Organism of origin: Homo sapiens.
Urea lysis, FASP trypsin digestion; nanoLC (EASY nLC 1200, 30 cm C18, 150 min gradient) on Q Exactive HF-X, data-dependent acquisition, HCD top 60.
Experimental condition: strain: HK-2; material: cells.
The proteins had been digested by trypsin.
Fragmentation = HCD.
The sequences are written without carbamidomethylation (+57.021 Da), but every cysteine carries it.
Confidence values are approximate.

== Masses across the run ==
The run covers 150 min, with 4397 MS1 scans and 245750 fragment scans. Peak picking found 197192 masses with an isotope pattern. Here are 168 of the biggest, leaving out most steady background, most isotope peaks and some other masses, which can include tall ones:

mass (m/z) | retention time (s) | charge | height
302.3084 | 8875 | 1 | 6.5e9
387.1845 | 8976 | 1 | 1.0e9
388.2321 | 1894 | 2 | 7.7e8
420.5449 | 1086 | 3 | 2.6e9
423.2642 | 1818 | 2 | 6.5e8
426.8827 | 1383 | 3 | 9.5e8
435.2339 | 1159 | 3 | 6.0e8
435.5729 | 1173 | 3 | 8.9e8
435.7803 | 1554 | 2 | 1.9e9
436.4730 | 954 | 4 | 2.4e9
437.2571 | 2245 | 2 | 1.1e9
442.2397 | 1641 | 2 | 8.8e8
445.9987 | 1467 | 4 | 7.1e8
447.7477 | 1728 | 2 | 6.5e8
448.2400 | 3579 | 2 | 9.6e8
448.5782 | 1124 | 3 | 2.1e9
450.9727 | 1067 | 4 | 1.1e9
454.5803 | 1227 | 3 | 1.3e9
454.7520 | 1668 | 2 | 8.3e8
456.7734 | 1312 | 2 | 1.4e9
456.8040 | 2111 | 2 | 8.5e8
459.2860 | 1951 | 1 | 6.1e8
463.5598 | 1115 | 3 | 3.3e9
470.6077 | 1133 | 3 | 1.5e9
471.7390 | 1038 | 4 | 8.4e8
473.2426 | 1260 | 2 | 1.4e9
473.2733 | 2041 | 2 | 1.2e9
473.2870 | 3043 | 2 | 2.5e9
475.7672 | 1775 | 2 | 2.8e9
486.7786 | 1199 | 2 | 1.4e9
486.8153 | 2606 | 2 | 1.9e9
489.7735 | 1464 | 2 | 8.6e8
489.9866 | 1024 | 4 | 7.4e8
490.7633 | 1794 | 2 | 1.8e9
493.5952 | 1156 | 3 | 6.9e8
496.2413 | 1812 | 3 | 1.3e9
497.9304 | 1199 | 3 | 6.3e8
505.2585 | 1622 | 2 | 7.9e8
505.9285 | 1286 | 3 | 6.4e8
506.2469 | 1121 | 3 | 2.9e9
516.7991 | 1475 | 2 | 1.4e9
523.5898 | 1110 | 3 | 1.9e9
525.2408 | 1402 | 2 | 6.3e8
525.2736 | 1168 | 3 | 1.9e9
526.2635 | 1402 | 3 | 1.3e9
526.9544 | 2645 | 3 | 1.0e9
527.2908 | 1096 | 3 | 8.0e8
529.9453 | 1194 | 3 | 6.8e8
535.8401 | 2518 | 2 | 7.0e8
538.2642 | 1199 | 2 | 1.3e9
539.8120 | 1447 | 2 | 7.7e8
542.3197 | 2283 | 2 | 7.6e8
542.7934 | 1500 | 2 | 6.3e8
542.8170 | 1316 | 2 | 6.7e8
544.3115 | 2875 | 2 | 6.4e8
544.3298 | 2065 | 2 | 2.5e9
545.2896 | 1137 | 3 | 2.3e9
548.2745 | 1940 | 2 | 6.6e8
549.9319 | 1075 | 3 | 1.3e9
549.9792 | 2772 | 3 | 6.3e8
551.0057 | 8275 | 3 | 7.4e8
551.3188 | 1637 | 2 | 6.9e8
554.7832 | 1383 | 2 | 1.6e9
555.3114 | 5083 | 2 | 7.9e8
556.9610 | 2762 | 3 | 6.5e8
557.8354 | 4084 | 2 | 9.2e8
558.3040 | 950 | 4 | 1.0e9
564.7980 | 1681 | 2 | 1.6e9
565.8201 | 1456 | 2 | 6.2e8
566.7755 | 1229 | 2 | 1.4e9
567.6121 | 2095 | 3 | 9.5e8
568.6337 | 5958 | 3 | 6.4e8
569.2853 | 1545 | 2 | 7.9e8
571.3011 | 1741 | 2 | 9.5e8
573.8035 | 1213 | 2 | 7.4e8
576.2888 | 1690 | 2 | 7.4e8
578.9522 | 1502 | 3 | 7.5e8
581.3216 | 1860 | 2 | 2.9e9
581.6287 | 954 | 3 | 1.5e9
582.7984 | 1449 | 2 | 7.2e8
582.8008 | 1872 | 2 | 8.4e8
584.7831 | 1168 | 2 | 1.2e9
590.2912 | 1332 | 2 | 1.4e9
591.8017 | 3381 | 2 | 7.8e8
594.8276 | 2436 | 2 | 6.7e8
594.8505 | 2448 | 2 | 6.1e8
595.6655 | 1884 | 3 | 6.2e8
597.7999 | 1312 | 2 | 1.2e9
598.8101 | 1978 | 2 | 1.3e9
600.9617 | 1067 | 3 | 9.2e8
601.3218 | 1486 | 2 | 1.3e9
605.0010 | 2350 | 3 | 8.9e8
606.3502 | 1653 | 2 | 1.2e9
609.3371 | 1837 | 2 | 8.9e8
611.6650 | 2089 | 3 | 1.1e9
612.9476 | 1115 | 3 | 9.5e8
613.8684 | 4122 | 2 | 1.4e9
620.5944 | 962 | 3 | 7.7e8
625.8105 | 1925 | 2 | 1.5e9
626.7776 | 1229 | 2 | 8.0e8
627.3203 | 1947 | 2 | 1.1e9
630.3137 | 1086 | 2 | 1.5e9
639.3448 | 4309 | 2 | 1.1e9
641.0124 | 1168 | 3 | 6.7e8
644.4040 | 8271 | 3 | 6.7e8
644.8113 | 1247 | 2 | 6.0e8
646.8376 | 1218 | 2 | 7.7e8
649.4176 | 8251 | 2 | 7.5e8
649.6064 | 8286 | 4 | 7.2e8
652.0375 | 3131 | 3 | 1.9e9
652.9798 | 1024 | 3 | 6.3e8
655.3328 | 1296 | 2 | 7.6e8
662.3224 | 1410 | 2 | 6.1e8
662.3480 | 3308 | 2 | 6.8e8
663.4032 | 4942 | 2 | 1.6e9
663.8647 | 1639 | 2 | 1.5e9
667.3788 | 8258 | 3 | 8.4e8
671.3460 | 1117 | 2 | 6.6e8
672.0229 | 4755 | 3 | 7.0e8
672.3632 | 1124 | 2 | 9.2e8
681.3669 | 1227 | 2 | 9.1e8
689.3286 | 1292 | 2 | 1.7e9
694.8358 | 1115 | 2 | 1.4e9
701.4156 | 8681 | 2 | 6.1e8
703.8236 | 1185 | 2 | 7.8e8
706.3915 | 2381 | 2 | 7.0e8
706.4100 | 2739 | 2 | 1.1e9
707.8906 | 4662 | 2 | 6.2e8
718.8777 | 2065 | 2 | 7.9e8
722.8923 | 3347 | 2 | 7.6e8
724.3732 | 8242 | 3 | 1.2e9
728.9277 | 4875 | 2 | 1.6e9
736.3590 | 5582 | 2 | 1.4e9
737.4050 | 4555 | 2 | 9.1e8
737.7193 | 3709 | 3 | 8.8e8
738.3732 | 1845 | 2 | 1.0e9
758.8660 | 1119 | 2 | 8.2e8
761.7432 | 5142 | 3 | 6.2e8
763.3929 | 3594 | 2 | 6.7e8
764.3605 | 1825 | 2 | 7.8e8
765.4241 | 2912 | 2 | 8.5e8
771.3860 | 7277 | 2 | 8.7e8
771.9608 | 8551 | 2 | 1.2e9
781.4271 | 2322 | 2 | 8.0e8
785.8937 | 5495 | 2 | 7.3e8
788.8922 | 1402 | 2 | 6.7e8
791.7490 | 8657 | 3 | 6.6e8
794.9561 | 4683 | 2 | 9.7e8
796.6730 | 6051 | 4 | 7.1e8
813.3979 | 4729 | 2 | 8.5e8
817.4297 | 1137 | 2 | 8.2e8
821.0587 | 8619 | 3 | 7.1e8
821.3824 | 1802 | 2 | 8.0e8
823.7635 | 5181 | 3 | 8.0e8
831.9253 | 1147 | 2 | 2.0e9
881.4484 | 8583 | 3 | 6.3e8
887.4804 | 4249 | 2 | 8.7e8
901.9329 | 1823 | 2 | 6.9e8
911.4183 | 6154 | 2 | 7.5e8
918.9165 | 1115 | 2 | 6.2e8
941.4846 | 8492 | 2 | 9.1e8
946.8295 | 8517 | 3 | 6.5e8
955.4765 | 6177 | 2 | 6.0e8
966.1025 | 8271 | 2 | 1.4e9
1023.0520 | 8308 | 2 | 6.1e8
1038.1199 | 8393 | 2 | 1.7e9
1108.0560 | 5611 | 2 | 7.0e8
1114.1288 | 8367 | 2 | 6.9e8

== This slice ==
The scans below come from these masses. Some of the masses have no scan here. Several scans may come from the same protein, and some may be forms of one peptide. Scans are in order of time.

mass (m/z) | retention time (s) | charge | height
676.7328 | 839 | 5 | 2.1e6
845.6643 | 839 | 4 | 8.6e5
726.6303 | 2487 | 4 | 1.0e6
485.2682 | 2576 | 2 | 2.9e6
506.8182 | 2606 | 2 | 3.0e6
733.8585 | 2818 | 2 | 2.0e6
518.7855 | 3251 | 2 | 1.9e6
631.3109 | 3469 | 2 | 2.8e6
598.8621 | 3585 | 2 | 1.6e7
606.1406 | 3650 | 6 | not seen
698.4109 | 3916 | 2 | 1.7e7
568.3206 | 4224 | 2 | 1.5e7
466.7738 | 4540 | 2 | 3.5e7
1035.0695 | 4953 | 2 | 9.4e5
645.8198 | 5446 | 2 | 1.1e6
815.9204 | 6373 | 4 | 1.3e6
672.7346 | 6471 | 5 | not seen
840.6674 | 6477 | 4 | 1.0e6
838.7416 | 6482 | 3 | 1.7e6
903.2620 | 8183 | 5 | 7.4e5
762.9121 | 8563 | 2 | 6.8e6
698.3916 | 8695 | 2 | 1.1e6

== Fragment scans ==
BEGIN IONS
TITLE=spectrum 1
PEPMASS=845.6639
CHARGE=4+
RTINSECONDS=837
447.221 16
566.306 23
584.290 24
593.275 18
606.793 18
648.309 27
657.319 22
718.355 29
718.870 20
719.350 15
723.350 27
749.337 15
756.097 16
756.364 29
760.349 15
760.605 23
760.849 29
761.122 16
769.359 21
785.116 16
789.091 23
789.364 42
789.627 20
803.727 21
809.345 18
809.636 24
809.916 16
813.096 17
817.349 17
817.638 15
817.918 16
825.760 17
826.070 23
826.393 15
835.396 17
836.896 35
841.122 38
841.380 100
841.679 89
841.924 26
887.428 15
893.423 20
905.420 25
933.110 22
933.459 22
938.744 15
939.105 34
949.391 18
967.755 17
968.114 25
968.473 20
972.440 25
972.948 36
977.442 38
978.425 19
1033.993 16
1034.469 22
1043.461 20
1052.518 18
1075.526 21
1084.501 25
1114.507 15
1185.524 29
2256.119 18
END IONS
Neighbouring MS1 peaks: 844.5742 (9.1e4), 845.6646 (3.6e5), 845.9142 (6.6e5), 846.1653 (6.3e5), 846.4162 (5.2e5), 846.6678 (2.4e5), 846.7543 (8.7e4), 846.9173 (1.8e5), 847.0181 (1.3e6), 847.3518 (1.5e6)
Assignments: y4 447.22; y5 584.29; y11^2+ 593.28; b11^2+ 606.79; b12-H2O^2+ 648.31; b12^2+ 657.32; y13^2+ 718.36; y19^3+ 723.35; y27^4+ 760.35; y27^4+ isotope 760.61; y7 835.40; p-NH3^4+ 841.38; b8 905.42; y8 972.44; b17^2+ 972.95; y17^2+ 977.44; y18^2+ 1033.99; y9 1043.46; b10 1075.53; y19^2+ 1084.50; y10 1114.51
Sequence: IIDHSHSDGLHTIHEHDLHAAAHNHHGENK [0.90]
Source protein: Zinc transporter ZIP10 (SLC39A10, Q9ULF5)

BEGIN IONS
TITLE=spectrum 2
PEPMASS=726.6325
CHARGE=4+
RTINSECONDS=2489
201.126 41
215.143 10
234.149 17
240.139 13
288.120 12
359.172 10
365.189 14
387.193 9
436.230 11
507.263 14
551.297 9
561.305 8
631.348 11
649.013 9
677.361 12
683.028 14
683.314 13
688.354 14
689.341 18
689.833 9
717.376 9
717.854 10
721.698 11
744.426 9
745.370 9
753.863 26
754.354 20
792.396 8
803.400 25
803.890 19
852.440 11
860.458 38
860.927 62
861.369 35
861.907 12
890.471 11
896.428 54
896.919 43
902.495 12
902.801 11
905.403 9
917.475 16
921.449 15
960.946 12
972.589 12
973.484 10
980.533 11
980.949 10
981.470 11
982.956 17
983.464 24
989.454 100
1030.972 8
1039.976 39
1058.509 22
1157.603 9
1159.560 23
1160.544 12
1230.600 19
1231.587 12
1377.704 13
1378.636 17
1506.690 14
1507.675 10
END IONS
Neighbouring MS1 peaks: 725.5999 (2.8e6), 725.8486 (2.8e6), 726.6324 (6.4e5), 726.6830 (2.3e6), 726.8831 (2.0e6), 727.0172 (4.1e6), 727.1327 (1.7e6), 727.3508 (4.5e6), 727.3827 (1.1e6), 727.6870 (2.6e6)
Assignments: y6 631.35; y7 744.43; b7-H2O 803.40; y16-H2O^2+ 890.47
Sequence: VVEINHEDLGHDHVSHLDILAVQEGK [0.60]
Source protein: Zinc transporter ZIP10 (SLC39A10, Q9ULF5), if the peptide is right

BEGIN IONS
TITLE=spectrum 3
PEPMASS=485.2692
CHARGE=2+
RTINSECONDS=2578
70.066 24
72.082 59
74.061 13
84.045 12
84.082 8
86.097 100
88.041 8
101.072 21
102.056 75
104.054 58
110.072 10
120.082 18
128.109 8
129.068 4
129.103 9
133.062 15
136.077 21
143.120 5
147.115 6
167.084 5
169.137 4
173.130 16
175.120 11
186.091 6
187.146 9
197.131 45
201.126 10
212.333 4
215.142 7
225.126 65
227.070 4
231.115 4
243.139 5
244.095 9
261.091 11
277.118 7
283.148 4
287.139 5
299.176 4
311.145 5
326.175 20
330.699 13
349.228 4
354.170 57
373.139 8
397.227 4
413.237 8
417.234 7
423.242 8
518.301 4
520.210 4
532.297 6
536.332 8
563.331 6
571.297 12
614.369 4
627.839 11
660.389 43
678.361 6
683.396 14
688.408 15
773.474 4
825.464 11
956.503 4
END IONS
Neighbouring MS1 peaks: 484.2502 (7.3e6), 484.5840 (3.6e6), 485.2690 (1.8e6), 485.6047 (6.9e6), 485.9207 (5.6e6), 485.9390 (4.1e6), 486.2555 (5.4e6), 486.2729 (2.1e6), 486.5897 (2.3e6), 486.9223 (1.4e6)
Assignments: no assignments
Sequence: none found

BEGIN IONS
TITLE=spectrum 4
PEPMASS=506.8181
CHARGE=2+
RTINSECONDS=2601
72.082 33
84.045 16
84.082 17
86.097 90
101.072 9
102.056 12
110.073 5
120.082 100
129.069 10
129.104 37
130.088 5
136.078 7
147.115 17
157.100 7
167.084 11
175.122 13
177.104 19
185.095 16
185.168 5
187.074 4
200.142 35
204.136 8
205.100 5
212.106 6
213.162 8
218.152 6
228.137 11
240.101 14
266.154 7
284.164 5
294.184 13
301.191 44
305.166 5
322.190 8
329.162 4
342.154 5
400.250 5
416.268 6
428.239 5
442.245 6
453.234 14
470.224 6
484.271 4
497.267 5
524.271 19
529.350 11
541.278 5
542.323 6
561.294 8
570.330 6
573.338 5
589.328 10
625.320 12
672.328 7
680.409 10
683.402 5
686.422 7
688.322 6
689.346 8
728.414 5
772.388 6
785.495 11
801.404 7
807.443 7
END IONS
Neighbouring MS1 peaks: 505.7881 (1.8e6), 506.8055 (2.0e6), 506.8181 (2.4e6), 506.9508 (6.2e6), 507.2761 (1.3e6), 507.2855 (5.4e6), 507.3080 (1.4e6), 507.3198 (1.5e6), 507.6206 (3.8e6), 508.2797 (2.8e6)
Assignments: imm. V 72.08; imm. K-NH3 84.08; imm. L/I 86.10; y1-H2O 129.10; y1-NH3 130.09; y1 147.12; a2 200.14; b2 228.14; y6 573.34; y7 686.42; y8 785.50
Sequence: NIVIALAGNK [0.35]; NIVLSNPKK [0.20]
Source protein: Ras-related protein Rab-5C (RAB5C, P51148), if the peptide is right

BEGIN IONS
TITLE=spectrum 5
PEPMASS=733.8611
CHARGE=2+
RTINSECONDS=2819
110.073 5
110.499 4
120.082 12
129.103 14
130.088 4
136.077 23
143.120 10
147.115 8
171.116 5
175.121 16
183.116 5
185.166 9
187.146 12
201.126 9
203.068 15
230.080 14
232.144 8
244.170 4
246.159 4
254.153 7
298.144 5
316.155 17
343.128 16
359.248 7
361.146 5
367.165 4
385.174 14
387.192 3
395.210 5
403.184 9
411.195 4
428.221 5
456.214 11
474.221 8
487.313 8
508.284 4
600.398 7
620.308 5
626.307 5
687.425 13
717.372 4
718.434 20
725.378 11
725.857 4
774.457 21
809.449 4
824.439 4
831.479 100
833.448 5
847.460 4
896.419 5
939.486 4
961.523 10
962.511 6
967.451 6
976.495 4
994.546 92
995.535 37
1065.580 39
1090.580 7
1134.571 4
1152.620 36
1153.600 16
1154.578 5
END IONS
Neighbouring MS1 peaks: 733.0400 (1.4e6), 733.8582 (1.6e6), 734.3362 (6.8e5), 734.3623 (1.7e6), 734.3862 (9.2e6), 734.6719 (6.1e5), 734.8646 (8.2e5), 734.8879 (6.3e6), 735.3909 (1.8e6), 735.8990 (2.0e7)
Assignments: imm. F 120.08; imm. Y 136.08; y1 175.12; b2 230.08; y2 232.14; y3 395.21; y6 718.43; y8 961.52
Sequence: DNFENEPILYGR [0.90]
Source protein: DNA dC->dU-editing enzyme APOBEC-3B (APOBEC3B, Q9UH17) (or a close relative)

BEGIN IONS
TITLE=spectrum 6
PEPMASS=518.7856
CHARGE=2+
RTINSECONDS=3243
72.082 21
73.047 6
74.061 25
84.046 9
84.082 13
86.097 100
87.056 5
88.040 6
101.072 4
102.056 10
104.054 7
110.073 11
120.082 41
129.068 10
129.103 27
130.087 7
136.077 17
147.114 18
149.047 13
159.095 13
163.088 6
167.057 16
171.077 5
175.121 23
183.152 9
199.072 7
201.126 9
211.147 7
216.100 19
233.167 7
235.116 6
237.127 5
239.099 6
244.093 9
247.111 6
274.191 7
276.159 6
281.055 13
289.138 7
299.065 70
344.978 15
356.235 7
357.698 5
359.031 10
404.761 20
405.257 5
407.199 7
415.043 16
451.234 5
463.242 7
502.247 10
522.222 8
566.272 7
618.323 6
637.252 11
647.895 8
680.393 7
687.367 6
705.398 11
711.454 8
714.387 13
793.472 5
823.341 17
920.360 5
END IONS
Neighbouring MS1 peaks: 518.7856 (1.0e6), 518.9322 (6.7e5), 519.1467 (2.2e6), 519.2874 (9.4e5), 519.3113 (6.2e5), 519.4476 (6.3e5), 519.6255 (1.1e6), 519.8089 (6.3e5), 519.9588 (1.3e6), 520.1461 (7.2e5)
Assignments: imm. E-H2O 84.05; imm. K-NH3 84.08; imm. L/I 86.10; a1 87.06; imm. E 102.06; imm. M 104.05; imm. F 120.08; y1-H2O 129.10; y1-NH3 130.09; y1 147.11; y2-NH3 201.13; a2 216.10; b2 244.09; y6 680.39; y7 793.47
Sequence: NEIFMAIAK [0.30]
Source protein: Ras-related protein Rab-5C (RAB5C, P51148) (or a close relative), if the peptide is right

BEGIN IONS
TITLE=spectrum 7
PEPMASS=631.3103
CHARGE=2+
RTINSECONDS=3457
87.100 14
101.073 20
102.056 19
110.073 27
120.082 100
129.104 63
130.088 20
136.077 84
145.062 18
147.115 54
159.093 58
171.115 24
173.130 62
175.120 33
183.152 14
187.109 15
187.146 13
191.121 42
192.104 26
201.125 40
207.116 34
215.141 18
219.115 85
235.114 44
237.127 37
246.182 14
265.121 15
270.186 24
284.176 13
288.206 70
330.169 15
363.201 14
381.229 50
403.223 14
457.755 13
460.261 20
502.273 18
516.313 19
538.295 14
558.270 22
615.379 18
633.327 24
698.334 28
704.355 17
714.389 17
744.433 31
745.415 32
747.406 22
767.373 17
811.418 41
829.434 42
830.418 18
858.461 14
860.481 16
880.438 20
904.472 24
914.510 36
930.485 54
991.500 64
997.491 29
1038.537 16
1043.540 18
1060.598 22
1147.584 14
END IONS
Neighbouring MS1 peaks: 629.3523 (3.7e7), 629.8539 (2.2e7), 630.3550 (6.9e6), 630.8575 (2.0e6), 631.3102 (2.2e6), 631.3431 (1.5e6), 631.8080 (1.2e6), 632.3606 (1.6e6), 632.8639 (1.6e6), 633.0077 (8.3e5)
Assignments: imm. E 102.06; y1-H2O 129.10; y1-NH3 130.09; imm. Y 136.08; y1 147.12; imm. W 159.09; a2 237.13; y2 246.18; b2 265.12; y4 538.30; y5 698.33; y6 811.42; y7 997.49
Sequence: YTWLCYEVK [0.85]
Source protein: DNA dC->dU-editing enzyme APOBEC-3B (APOBEC3B, Q9UH17) (or a close relative)

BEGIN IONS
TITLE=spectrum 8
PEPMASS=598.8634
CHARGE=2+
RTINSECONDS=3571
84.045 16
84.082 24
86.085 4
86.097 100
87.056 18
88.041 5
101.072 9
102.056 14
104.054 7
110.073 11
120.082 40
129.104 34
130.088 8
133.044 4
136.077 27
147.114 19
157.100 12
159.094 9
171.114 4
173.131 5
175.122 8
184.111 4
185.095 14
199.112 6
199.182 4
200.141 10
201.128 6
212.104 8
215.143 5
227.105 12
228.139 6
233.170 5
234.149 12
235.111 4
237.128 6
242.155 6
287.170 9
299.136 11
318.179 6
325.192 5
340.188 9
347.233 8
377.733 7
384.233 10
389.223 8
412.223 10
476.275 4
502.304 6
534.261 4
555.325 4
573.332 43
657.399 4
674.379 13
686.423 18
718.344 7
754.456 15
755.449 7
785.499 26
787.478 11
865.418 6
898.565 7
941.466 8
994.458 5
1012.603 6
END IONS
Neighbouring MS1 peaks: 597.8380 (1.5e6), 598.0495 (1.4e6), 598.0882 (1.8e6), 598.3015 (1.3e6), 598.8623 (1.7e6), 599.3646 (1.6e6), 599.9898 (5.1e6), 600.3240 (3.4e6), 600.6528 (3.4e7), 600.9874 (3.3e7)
Assignments: imm. K-NH3 84.08; imm. L/I 86.10; imm. N 87.06; y1-H2O 129.10; y1-NH3 130.09; y1 147.11; a2 157.10; b2 185.10; y6^2+ 287.17; b3 299.14; y3 318.18; y4 389.22; b4 412.22; y5 502.30; y6 573.33; y7 686.42; y8 785.50; y9 898.57; y10 1012.60
Sequence: SPNIVIALAGNK [0.99]
Source protein: Ras-related protein Rab-5C (RAB5C, P51148)

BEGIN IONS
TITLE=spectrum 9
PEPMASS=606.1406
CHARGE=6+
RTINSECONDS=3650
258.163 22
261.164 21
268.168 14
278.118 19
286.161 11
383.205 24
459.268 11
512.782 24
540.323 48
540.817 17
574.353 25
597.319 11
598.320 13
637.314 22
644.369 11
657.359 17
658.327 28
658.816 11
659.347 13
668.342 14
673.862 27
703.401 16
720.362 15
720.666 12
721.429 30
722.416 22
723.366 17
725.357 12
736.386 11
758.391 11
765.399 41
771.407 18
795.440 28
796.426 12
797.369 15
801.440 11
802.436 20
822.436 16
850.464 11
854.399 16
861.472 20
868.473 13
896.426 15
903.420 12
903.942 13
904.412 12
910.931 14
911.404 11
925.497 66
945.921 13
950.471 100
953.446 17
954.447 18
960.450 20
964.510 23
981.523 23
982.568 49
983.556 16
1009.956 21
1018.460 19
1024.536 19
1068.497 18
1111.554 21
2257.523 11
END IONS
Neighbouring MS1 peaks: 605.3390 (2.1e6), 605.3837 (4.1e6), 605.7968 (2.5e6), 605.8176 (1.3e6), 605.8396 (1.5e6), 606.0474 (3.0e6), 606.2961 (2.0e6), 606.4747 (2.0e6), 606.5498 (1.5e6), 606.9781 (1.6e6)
Assignments: y6^2+ 383.21; b12^2+ 657.36; y5 668.34; b7 736.39; y6 765.40
Sequence: GHTEVIVPHLTESYNSHRDPPEEEIPFCTLK [0.60]
Source protein: Ubiquitin-like modifier-activating enzyme 6 (UBA6, A0AVT1), if the peptide is right

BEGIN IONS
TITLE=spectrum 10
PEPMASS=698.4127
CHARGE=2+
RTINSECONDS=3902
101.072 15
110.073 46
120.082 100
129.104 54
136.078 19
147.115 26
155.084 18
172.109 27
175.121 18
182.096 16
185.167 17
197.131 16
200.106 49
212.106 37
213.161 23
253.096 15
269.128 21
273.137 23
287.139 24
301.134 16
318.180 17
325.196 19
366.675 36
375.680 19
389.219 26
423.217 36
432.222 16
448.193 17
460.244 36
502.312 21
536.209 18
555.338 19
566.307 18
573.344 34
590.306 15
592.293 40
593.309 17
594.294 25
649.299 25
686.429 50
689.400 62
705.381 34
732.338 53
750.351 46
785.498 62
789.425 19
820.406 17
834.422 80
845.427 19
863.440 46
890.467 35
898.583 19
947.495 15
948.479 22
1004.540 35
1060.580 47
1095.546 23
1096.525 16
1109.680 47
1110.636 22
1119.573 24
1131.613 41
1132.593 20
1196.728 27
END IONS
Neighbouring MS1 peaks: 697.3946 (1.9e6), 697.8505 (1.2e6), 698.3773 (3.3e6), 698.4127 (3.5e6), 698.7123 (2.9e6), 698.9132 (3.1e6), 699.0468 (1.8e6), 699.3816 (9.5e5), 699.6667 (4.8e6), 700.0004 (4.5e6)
Against scan 8, the neutral mass is about 199.10 Da heavier. Recurring here: that scan's y1, y3, y4, y6, y7, y8 and y9.
Assignments: a1 101.07; y1-H2O 129.10; y1 147.12; a2 172.11; b2-H2O 182.10; b2 200.11; b3-H2O 269.13; b3 287.14; y3 318.18; y4 389.22; y6 573.34; b6-H2O 593.31; b6-NH3 594.29; y7 686.43; p-H2O^2+ 689.40; y8 785.50; y9 898.58; y11 1109.68
Sequence: QASPNIVIALAGNK [0.99]
Source protein: Ras-related protein Rab-5C (RAB5C, P51148)
Apparently also in the isolation window: HDDPALTLVAGLTSNKPTDK, 3+, precursor 698.38. Ions: b2 253.10; y4 460.24; b6 649.30; b7 750.35; y7 789.43; b8 863.44; y8 890.47; y10 1060.58; y11 1131.61

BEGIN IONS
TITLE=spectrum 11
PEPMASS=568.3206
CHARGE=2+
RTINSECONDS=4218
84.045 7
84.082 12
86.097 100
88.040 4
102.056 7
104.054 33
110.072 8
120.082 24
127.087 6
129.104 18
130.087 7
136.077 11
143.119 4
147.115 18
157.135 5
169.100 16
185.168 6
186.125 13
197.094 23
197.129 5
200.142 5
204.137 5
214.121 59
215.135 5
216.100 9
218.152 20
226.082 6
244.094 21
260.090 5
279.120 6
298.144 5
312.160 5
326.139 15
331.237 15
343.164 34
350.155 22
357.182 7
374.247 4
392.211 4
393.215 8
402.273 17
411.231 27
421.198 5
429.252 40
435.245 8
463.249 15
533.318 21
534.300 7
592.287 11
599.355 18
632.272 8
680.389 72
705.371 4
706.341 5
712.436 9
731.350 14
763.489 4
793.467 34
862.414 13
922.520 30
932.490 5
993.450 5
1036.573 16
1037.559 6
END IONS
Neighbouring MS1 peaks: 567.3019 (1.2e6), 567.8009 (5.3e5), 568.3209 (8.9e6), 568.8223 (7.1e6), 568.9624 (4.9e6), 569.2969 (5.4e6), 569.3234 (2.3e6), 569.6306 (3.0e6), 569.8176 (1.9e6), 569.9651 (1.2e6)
Assignments: imm. E-H2O 84.05; imm. K-NH3 84.08; imm. L/I 86.10; imm. E 102.06; imm. M 104.05; imm. F 120.08; y1-H2O 129.10; y1-NH3 130.09; y1 147.12; a2 186.13; b2-NH3 197.09; y2-H2O 200.14; b2 214.12; int NE-CO 216.10; y2 218.15; int NE-H2O 226.08; int NE 244.09; int FM 279.12; b3-NH3 326.14; y3 331.24; b3 343.16; int FMA 350.16; int NEI 357.18; y4 402.27; y5 533.32; y6 680.39; y7 793.47; y8 922.52; y9 1036.57
Sequence: VNEIFMAIAK [0.99]
Source protein: Ras-related protein Rab-5C (RAB5C, P51148) (or a close relative)

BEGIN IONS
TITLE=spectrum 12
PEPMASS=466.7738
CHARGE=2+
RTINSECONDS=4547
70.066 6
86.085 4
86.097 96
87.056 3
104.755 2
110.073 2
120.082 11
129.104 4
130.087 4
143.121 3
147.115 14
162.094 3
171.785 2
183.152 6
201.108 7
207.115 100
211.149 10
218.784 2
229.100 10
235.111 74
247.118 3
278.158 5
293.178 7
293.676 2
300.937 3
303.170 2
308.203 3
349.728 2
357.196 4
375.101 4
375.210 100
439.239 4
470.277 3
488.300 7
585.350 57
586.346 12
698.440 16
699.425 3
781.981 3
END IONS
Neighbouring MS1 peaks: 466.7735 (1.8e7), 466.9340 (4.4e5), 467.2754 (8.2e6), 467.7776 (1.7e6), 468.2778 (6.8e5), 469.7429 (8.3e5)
Assignments: no assignments
Sequence: no reliable match

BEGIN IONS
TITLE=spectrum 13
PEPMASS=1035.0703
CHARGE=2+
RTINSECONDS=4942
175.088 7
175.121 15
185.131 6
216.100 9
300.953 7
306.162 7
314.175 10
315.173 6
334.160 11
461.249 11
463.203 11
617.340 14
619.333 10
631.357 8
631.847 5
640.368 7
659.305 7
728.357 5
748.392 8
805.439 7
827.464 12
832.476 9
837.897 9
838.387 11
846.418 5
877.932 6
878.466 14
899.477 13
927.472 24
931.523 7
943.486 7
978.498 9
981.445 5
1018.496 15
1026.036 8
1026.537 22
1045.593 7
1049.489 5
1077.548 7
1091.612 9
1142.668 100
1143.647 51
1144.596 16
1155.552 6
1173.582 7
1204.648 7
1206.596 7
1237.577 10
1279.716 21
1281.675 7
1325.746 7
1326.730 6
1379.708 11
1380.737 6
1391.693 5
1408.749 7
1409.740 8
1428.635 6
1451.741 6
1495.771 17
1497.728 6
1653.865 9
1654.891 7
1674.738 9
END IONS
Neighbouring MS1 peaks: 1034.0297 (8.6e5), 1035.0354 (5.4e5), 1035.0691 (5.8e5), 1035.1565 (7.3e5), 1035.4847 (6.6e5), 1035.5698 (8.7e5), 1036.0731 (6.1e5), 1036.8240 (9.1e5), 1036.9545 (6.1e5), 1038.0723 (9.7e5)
Assignments: y1 175.12; b2 185.13; b3 314.18; y12-H2O^2+ 631.36; y12-NH3^2+ 631.85; y12^2+ 640.37; y14^2+ 748.39; y8 832.48; y16^2+ 878.47; b8 927.47; y18^2+ 978.50; p-H2O^2+ 1026.04; p-NH3^2+ 1026.54; y10 1045.59; y11 1142.67; y12 1279.72; y13 1408.75; b13 1451.74; y14 1495.77
Sequence: LAEFLSEHPNVTLTISAAR [0.99]
Source protein: DNA dC->dU-editing enzyme APOBEC-3B (APOBEC3B, Q9UH17)

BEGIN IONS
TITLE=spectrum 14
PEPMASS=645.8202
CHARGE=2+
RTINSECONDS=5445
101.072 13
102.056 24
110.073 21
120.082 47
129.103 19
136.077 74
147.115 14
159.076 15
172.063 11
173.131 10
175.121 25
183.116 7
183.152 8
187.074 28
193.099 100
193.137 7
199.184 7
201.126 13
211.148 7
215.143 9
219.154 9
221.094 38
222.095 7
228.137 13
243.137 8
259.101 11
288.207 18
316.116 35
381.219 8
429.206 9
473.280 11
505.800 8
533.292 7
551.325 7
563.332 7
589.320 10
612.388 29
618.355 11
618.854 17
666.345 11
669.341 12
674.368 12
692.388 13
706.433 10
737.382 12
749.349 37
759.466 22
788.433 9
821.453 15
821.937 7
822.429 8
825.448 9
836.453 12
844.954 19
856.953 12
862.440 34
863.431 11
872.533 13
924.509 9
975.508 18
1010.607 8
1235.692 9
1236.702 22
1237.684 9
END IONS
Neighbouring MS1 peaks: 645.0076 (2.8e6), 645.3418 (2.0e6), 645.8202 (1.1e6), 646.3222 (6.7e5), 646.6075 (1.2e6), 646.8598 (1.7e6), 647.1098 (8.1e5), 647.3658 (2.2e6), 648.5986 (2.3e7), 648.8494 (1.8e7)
Assignments: imm. E 102.06; a2 159.08; y1 175.12; b2 187.07; y2 288.21; b3 316.12; b4 429.21; y4 589.32; y5 749.35; y6 862.44; y7 975.51
Sequence: DAELLCWDLR [0.99]
Source protein: Telomerase Cajal body protein 1 (WRAP53, Q9BUR4)

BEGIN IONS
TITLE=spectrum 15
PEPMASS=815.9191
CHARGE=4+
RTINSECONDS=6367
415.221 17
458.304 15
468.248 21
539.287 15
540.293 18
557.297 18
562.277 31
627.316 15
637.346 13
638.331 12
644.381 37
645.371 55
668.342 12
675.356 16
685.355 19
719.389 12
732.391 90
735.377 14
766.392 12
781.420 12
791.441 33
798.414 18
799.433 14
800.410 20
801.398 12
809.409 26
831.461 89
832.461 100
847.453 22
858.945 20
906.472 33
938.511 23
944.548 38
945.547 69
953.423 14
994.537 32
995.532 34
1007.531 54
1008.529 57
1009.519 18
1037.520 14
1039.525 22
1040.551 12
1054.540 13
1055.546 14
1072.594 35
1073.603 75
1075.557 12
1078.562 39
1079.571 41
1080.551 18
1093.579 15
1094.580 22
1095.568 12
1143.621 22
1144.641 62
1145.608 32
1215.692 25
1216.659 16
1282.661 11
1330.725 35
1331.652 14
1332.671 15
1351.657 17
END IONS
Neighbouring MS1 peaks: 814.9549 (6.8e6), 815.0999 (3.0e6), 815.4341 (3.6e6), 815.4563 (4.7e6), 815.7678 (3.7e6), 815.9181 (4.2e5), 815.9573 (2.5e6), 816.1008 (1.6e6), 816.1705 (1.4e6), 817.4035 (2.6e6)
Assignments: b11^2+ 637.35; b14-NH3^2+ 766.39; b15-H2O^2+ 809.41; b16-H2O^2+ 858.95; y9 1039.53
Sequence: HIAELNPYVHVTSSSVPFNETTDLSFLDK [0.55]
Source protein: Ubiquitin-like modifier-activating enzyme 6 (UBA6, A0AVT1), if the peptide is right
Apparently also in the isolation window: SVLDAAQIVGLNCLR, 2+, precursor 814.95. Ions: b4 415.22; b6 557.30; y4 562.28; y5 675.36; b7 685.36; y9 1072.59

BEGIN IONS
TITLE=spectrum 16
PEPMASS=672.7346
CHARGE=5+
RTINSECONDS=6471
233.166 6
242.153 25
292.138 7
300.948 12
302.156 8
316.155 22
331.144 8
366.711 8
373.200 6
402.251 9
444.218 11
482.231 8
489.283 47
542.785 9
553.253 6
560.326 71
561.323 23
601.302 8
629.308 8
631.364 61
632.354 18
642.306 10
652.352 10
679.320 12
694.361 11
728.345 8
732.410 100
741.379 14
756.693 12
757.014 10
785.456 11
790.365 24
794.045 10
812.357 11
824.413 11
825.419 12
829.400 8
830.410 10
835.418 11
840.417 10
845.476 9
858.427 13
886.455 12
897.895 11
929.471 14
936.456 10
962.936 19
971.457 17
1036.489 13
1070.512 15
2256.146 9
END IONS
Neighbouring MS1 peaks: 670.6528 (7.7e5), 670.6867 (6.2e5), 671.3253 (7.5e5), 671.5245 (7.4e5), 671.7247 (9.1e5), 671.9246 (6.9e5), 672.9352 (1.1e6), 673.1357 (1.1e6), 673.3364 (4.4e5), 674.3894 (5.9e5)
Assignments: int LQ 242.15; int MAV 302.16; b3 316.16; y7^2+ 366.71; y3 402.25; b4 444.22; y4 489.28; y5 560.33; y6 631.36; b7-NH3 728.35; y7 732.41; y20^3+ 756.69; b14^2+ 790.37; y15-H2O^2+ 824.41; b8-H2O 840.42; y8 845.48; b8 858.43
Sequence: SDLQMAVLSFEKDDDHNGHIDFITAASNLR [0.90]
Source protein: Ubiquitin-like modifier-activating enzyme 6 (UBA6, A0AVT1)

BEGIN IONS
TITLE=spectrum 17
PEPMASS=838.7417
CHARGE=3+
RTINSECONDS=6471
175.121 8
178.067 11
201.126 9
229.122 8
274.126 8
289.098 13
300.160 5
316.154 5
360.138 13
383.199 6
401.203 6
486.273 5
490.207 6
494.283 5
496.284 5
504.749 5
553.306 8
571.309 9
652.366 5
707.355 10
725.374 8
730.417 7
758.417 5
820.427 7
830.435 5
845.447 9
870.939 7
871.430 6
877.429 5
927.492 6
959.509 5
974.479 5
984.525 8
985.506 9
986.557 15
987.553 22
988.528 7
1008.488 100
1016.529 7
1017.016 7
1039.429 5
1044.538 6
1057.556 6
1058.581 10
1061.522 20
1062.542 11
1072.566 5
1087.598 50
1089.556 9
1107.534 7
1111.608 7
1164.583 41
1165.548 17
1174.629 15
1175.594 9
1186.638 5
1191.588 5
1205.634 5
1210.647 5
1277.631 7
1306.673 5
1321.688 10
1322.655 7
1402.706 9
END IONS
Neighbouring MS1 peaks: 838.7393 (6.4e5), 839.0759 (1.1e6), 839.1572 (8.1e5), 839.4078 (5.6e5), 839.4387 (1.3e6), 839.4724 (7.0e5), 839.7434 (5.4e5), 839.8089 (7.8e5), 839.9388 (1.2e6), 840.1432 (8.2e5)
Assignments: y1 175.12; b2 289.10; b3 360.14; y6 730.42; y7 845.45; y15^2+ 870.94; y16^2+ 927.49; y8 974.48; y9 1061.52; y10 1174.63; y11 1321.69
Sequence: CQAWDLGTNFFLSEDDVVNKR [0.99]
Source protein: Ubiquitin-like modifier-activating enzyme 6 (UBA6, A0AVT1)

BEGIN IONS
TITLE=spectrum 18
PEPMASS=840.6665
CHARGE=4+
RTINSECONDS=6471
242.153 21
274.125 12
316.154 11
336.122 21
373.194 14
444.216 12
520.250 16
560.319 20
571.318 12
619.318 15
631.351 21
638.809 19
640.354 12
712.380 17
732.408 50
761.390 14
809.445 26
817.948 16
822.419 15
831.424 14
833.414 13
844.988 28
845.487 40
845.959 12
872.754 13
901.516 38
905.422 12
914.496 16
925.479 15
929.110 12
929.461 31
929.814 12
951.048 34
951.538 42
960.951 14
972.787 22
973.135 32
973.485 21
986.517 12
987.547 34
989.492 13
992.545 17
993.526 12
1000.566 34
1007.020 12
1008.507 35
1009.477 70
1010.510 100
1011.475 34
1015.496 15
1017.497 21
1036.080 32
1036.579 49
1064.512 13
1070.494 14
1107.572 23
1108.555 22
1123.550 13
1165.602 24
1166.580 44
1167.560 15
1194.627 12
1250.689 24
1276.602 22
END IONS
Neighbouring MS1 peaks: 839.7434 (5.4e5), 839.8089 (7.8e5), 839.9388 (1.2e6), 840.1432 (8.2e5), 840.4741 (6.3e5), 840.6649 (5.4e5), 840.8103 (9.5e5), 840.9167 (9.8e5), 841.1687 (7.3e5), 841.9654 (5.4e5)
Same neutral mass as scan 16, in a different charge state and at about the same time. Shared peaks include that scan's b3, b4, y5, y6, y7 and y8.
Assignments: b3 316.15; b4 444.22; y5 560.32; y6 631.35; y7 732.41; y15^2+ 833.41; y8 845.49; y25^3+ 929.11; y26^3+ 972.79; y9 992.55; y27^3+ 1015.50; b19^2+ 1070.49; y10 1107.57
Sequence: SDLQMAVLSFEKDDDHNGHIDFITAASNLR [0.90]
Source protein: Ubiquitin-like modifier-activating enzyme 6 (UBA6, A0AVT1)

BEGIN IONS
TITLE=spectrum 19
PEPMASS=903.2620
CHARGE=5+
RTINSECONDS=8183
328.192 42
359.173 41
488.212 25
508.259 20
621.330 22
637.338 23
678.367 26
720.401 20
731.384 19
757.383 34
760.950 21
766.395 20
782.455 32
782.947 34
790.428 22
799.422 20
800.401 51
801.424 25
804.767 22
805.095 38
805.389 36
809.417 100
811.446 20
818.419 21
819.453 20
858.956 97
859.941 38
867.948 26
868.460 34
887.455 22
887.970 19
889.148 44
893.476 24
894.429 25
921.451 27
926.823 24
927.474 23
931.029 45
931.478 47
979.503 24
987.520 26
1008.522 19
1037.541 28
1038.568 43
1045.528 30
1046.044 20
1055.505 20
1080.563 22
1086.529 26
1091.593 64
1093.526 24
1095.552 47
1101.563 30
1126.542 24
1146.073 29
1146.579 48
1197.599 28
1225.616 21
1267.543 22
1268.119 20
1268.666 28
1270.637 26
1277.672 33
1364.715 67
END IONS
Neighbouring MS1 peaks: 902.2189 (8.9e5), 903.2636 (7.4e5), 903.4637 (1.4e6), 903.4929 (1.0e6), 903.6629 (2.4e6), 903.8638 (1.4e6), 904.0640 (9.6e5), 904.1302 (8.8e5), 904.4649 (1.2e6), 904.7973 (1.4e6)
Assignments: int PFN 359.17; y5 621.33; b11^2+ 637.34; b6 678.37; y6 720.40; b13^2+ 731.38; y12^2+ 757.38; b14-NH3^2+ 766.40; y13-NH3^2+ 805.39; b15-H2O^2+ 809.42; b15^2+ 818.42; y7 819.45; b16-H2O^2+ 858.96; b16^2+ 867.95; y14^2+ 887.46; y22^3+ 894.43; b8-NH3 921.45; y8 979.50; y16^2+ 987.52; b9 1037.54; y18-H2O^2+ 1086.53; y18^2+ 1095.55; y19^2+ 1146.07; y19^2+ isotope 1146.58; y10 1270.64
Sequence: HIAELNPYVHVTSSSVPFNETTDLSFLDKYQCVVLTEMK [0.90]
Source protein: Ubiquitin-like modifier-activating enzyme 6 (UBA6, A0AVT1)

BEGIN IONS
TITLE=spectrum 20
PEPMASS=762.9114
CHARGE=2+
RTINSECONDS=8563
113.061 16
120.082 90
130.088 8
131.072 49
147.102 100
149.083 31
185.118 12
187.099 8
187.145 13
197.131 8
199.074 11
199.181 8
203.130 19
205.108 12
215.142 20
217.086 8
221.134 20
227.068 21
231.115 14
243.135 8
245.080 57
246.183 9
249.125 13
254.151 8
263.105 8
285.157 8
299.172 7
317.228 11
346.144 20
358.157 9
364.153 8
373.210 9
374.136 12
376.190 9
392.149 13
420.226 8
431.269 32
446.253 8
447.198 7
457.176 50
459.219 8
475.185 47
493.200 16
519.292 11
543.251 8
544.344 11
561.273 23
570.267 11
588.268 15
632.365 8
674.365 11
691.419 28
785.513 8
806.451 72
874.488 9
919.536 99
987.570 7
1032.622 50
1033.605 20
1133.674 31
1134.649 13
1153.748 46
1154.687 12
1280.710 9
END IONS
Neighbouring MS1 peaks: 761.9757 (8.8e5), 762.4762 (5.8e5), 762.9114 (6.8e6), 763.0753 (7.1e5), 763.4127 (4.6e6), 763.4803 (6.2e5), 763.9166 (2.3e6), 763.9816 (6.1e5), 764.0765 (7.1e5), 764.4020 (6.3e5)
Assignments: imm. F 120.08; y1-NH3 130.09; int TL-CO 187.15; int TL-H2O 197.13; int TL 215.14; a2 217.09; b2-H2O 227.07; int FT-H2O 231.12; b2 245.08; y2 246.18; int FT 249.13; int DF 263.11; int NAV 285.16; int INA 299.17; y3 317.23; a3 364.15; b3-H2O 374.14; int LDF 376.19; b3 392.15; y4 431.27; b4-H2O 475.19; b4 493.20; y5 544.34; b5-H2O 588.27; y11-NH3^2+ 632.37; y6 691.42; y7 806.45; y8 919.54; y9 1032.62; y10 1133.67
Sequence: EDFTLLDFINAVK [0.99]
Source protein: Ubiquitin-like modifier-activating enzyme 6 (UBA6, A0AVT1)

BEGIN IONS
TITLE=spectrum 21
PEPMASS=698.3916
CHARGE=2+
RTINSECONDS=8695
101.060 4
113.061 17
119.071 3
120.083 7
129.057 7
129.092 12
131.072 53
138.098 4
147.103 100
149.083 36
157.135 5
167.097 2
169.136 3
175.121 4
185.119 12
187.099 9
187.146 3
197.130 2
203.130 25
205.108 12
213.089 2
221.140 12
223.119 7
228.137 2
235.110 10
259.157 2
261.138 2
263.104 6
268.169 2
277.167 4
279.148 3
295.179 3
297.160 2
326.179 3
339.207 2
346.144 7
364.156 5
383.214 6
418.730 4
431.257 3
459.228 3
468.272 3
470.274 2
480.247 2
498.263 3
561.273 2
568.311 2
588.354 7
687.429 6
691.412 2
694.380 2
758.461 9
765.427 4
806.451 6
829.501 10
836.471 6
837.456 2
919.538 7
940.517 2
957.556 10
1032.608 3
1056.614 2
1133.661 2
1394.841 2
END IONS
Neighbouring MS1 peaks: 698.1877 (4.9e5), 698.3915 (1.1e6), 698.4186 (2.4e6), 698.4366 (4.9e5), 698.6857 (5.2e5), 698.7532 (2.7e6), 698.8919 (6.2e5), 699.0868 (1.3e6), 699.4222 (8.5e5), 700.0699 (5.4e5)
Compared with scan 20, this peptide measures about 129.04 Da lighter. Recurring here: scan 20's y6, y7, y8, y9 and y10. Moved by the same mass: that scan's b3 to 263.10 (b2 here), b4 to 364.16 (b3 here).
Assignments: imm. F 120.08; a2 235.11; b2 263.10; b3-H2O 346.14; b3 364.16; y4 431.26; b4-H2O 459.23; y6 691.41; y7 806.45; y8 919.54; y9 1032.61; y10 1133.66
Sequence: DFTLLDFINAVK [0.75]
Source protein: Ubiquitin-like modifier-activating enzyme 6 (UBA6, A0AVT1), if the peptide is right

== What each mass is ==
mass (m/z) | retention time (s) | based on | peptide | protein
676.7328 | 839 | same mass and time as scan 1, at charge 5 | IIDHSHSDGLHTIHEHDLHAAAHNHHGENK | SLC39A10
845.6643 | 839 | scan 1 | IIDHSHSDGLHTIHEHDLHAAAHNHHGENK | SLC39A10
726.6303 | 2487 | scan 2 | VVEINHEDLGHDHVSHLDILAVQEGK (uncertain) | SLC39A10, if the peptide is right
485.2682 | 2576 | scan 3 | unknown | -
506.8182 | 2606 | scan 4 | NIVIALAGNK (only a guess) | RAB5C, if the peptide is right
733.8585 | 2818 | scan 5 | DNFENEPILYGR | APOBEC3B (or a close relative)
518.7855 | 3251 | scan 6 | NEIFMAIAK (only a guess) | RAB5C (or a close relative), if the peptide is right
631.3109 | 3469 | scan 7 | YTWLCYEVK | APOBEC3B (or a close relative)
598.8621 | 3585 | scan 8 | SPNIVIALAGNK | RAB5C
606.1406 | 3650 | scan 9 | GHTEVIVPHLTESYNSHRDPPEEEIPFCTLK (uncertain) | UBA6, if the peptide is right
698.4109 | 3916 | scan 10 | QASPNIVIALAGNK | RAB5C
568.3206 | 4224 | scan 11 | VNEIFMAIAK | RAB5C (or a close relative)
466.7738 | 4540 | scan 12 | unknown | -
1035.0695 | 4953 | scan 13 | LAEFLSEHPNVTLTISAAR | APOBEC3B
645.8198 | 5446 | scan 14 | DAELLCWDLR | WRAP53
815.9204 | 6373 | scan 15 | HIAELNPYVHVTSSSVPFNETTDLSFLDK (uncertain) | UBA6, if the peptide is right
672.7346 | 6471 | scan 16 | SDLQMAVLSFEKDDDHNGHIDFITAASNLR | UBA6
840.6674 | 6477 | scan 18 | SDLQMAVLSFEKDDDHNGHIDFITAASNLR | UBA6
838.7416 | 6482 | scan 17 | CQAWDLGTNFFLSEDDVVNKR | UBA6
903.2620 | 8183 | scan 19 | HIAELNPYVHVTSSSVPFNETTDLSFLDKYQCVVLTEMK | UBA6
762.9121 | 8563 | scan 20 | EDFTLLDFINAVK | UBA6
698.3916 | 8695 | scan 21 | DFTLLDFINAVK (uncertain) | UBA6, if the peptide is right

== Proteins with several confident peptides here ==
- Scans 5, 7 and 13: 3 peptides of DNA dC->dU-editing enzyme APOBEC-3B (APOBEC3B, Q9UH17). These scans cover residues 19-30, 32-40 and 104-122 of its 382 residues. 2 of the peptides could also come from a close relative.
- Scans 8, 10 and 11: 3 peptides of Ras-related protein Rab-5C (RAB5C, P51148). These scans cover residues 122-135 and 171-180 of its 216 residues. 1 of the peptides could also come from a close relative. Scans 4 and 6 may belong here too.
- Scans 16, 17, 18, 19 and 20: 4 peptides of Ubiquitin-like modifier-activating enzyme 6 (UBA6, A0AVT1). These scans cover residues 96-116, 125-163, 840-869 and 964-976 of its 1052 residues. Scans 9, 15 and 21 may belong here too.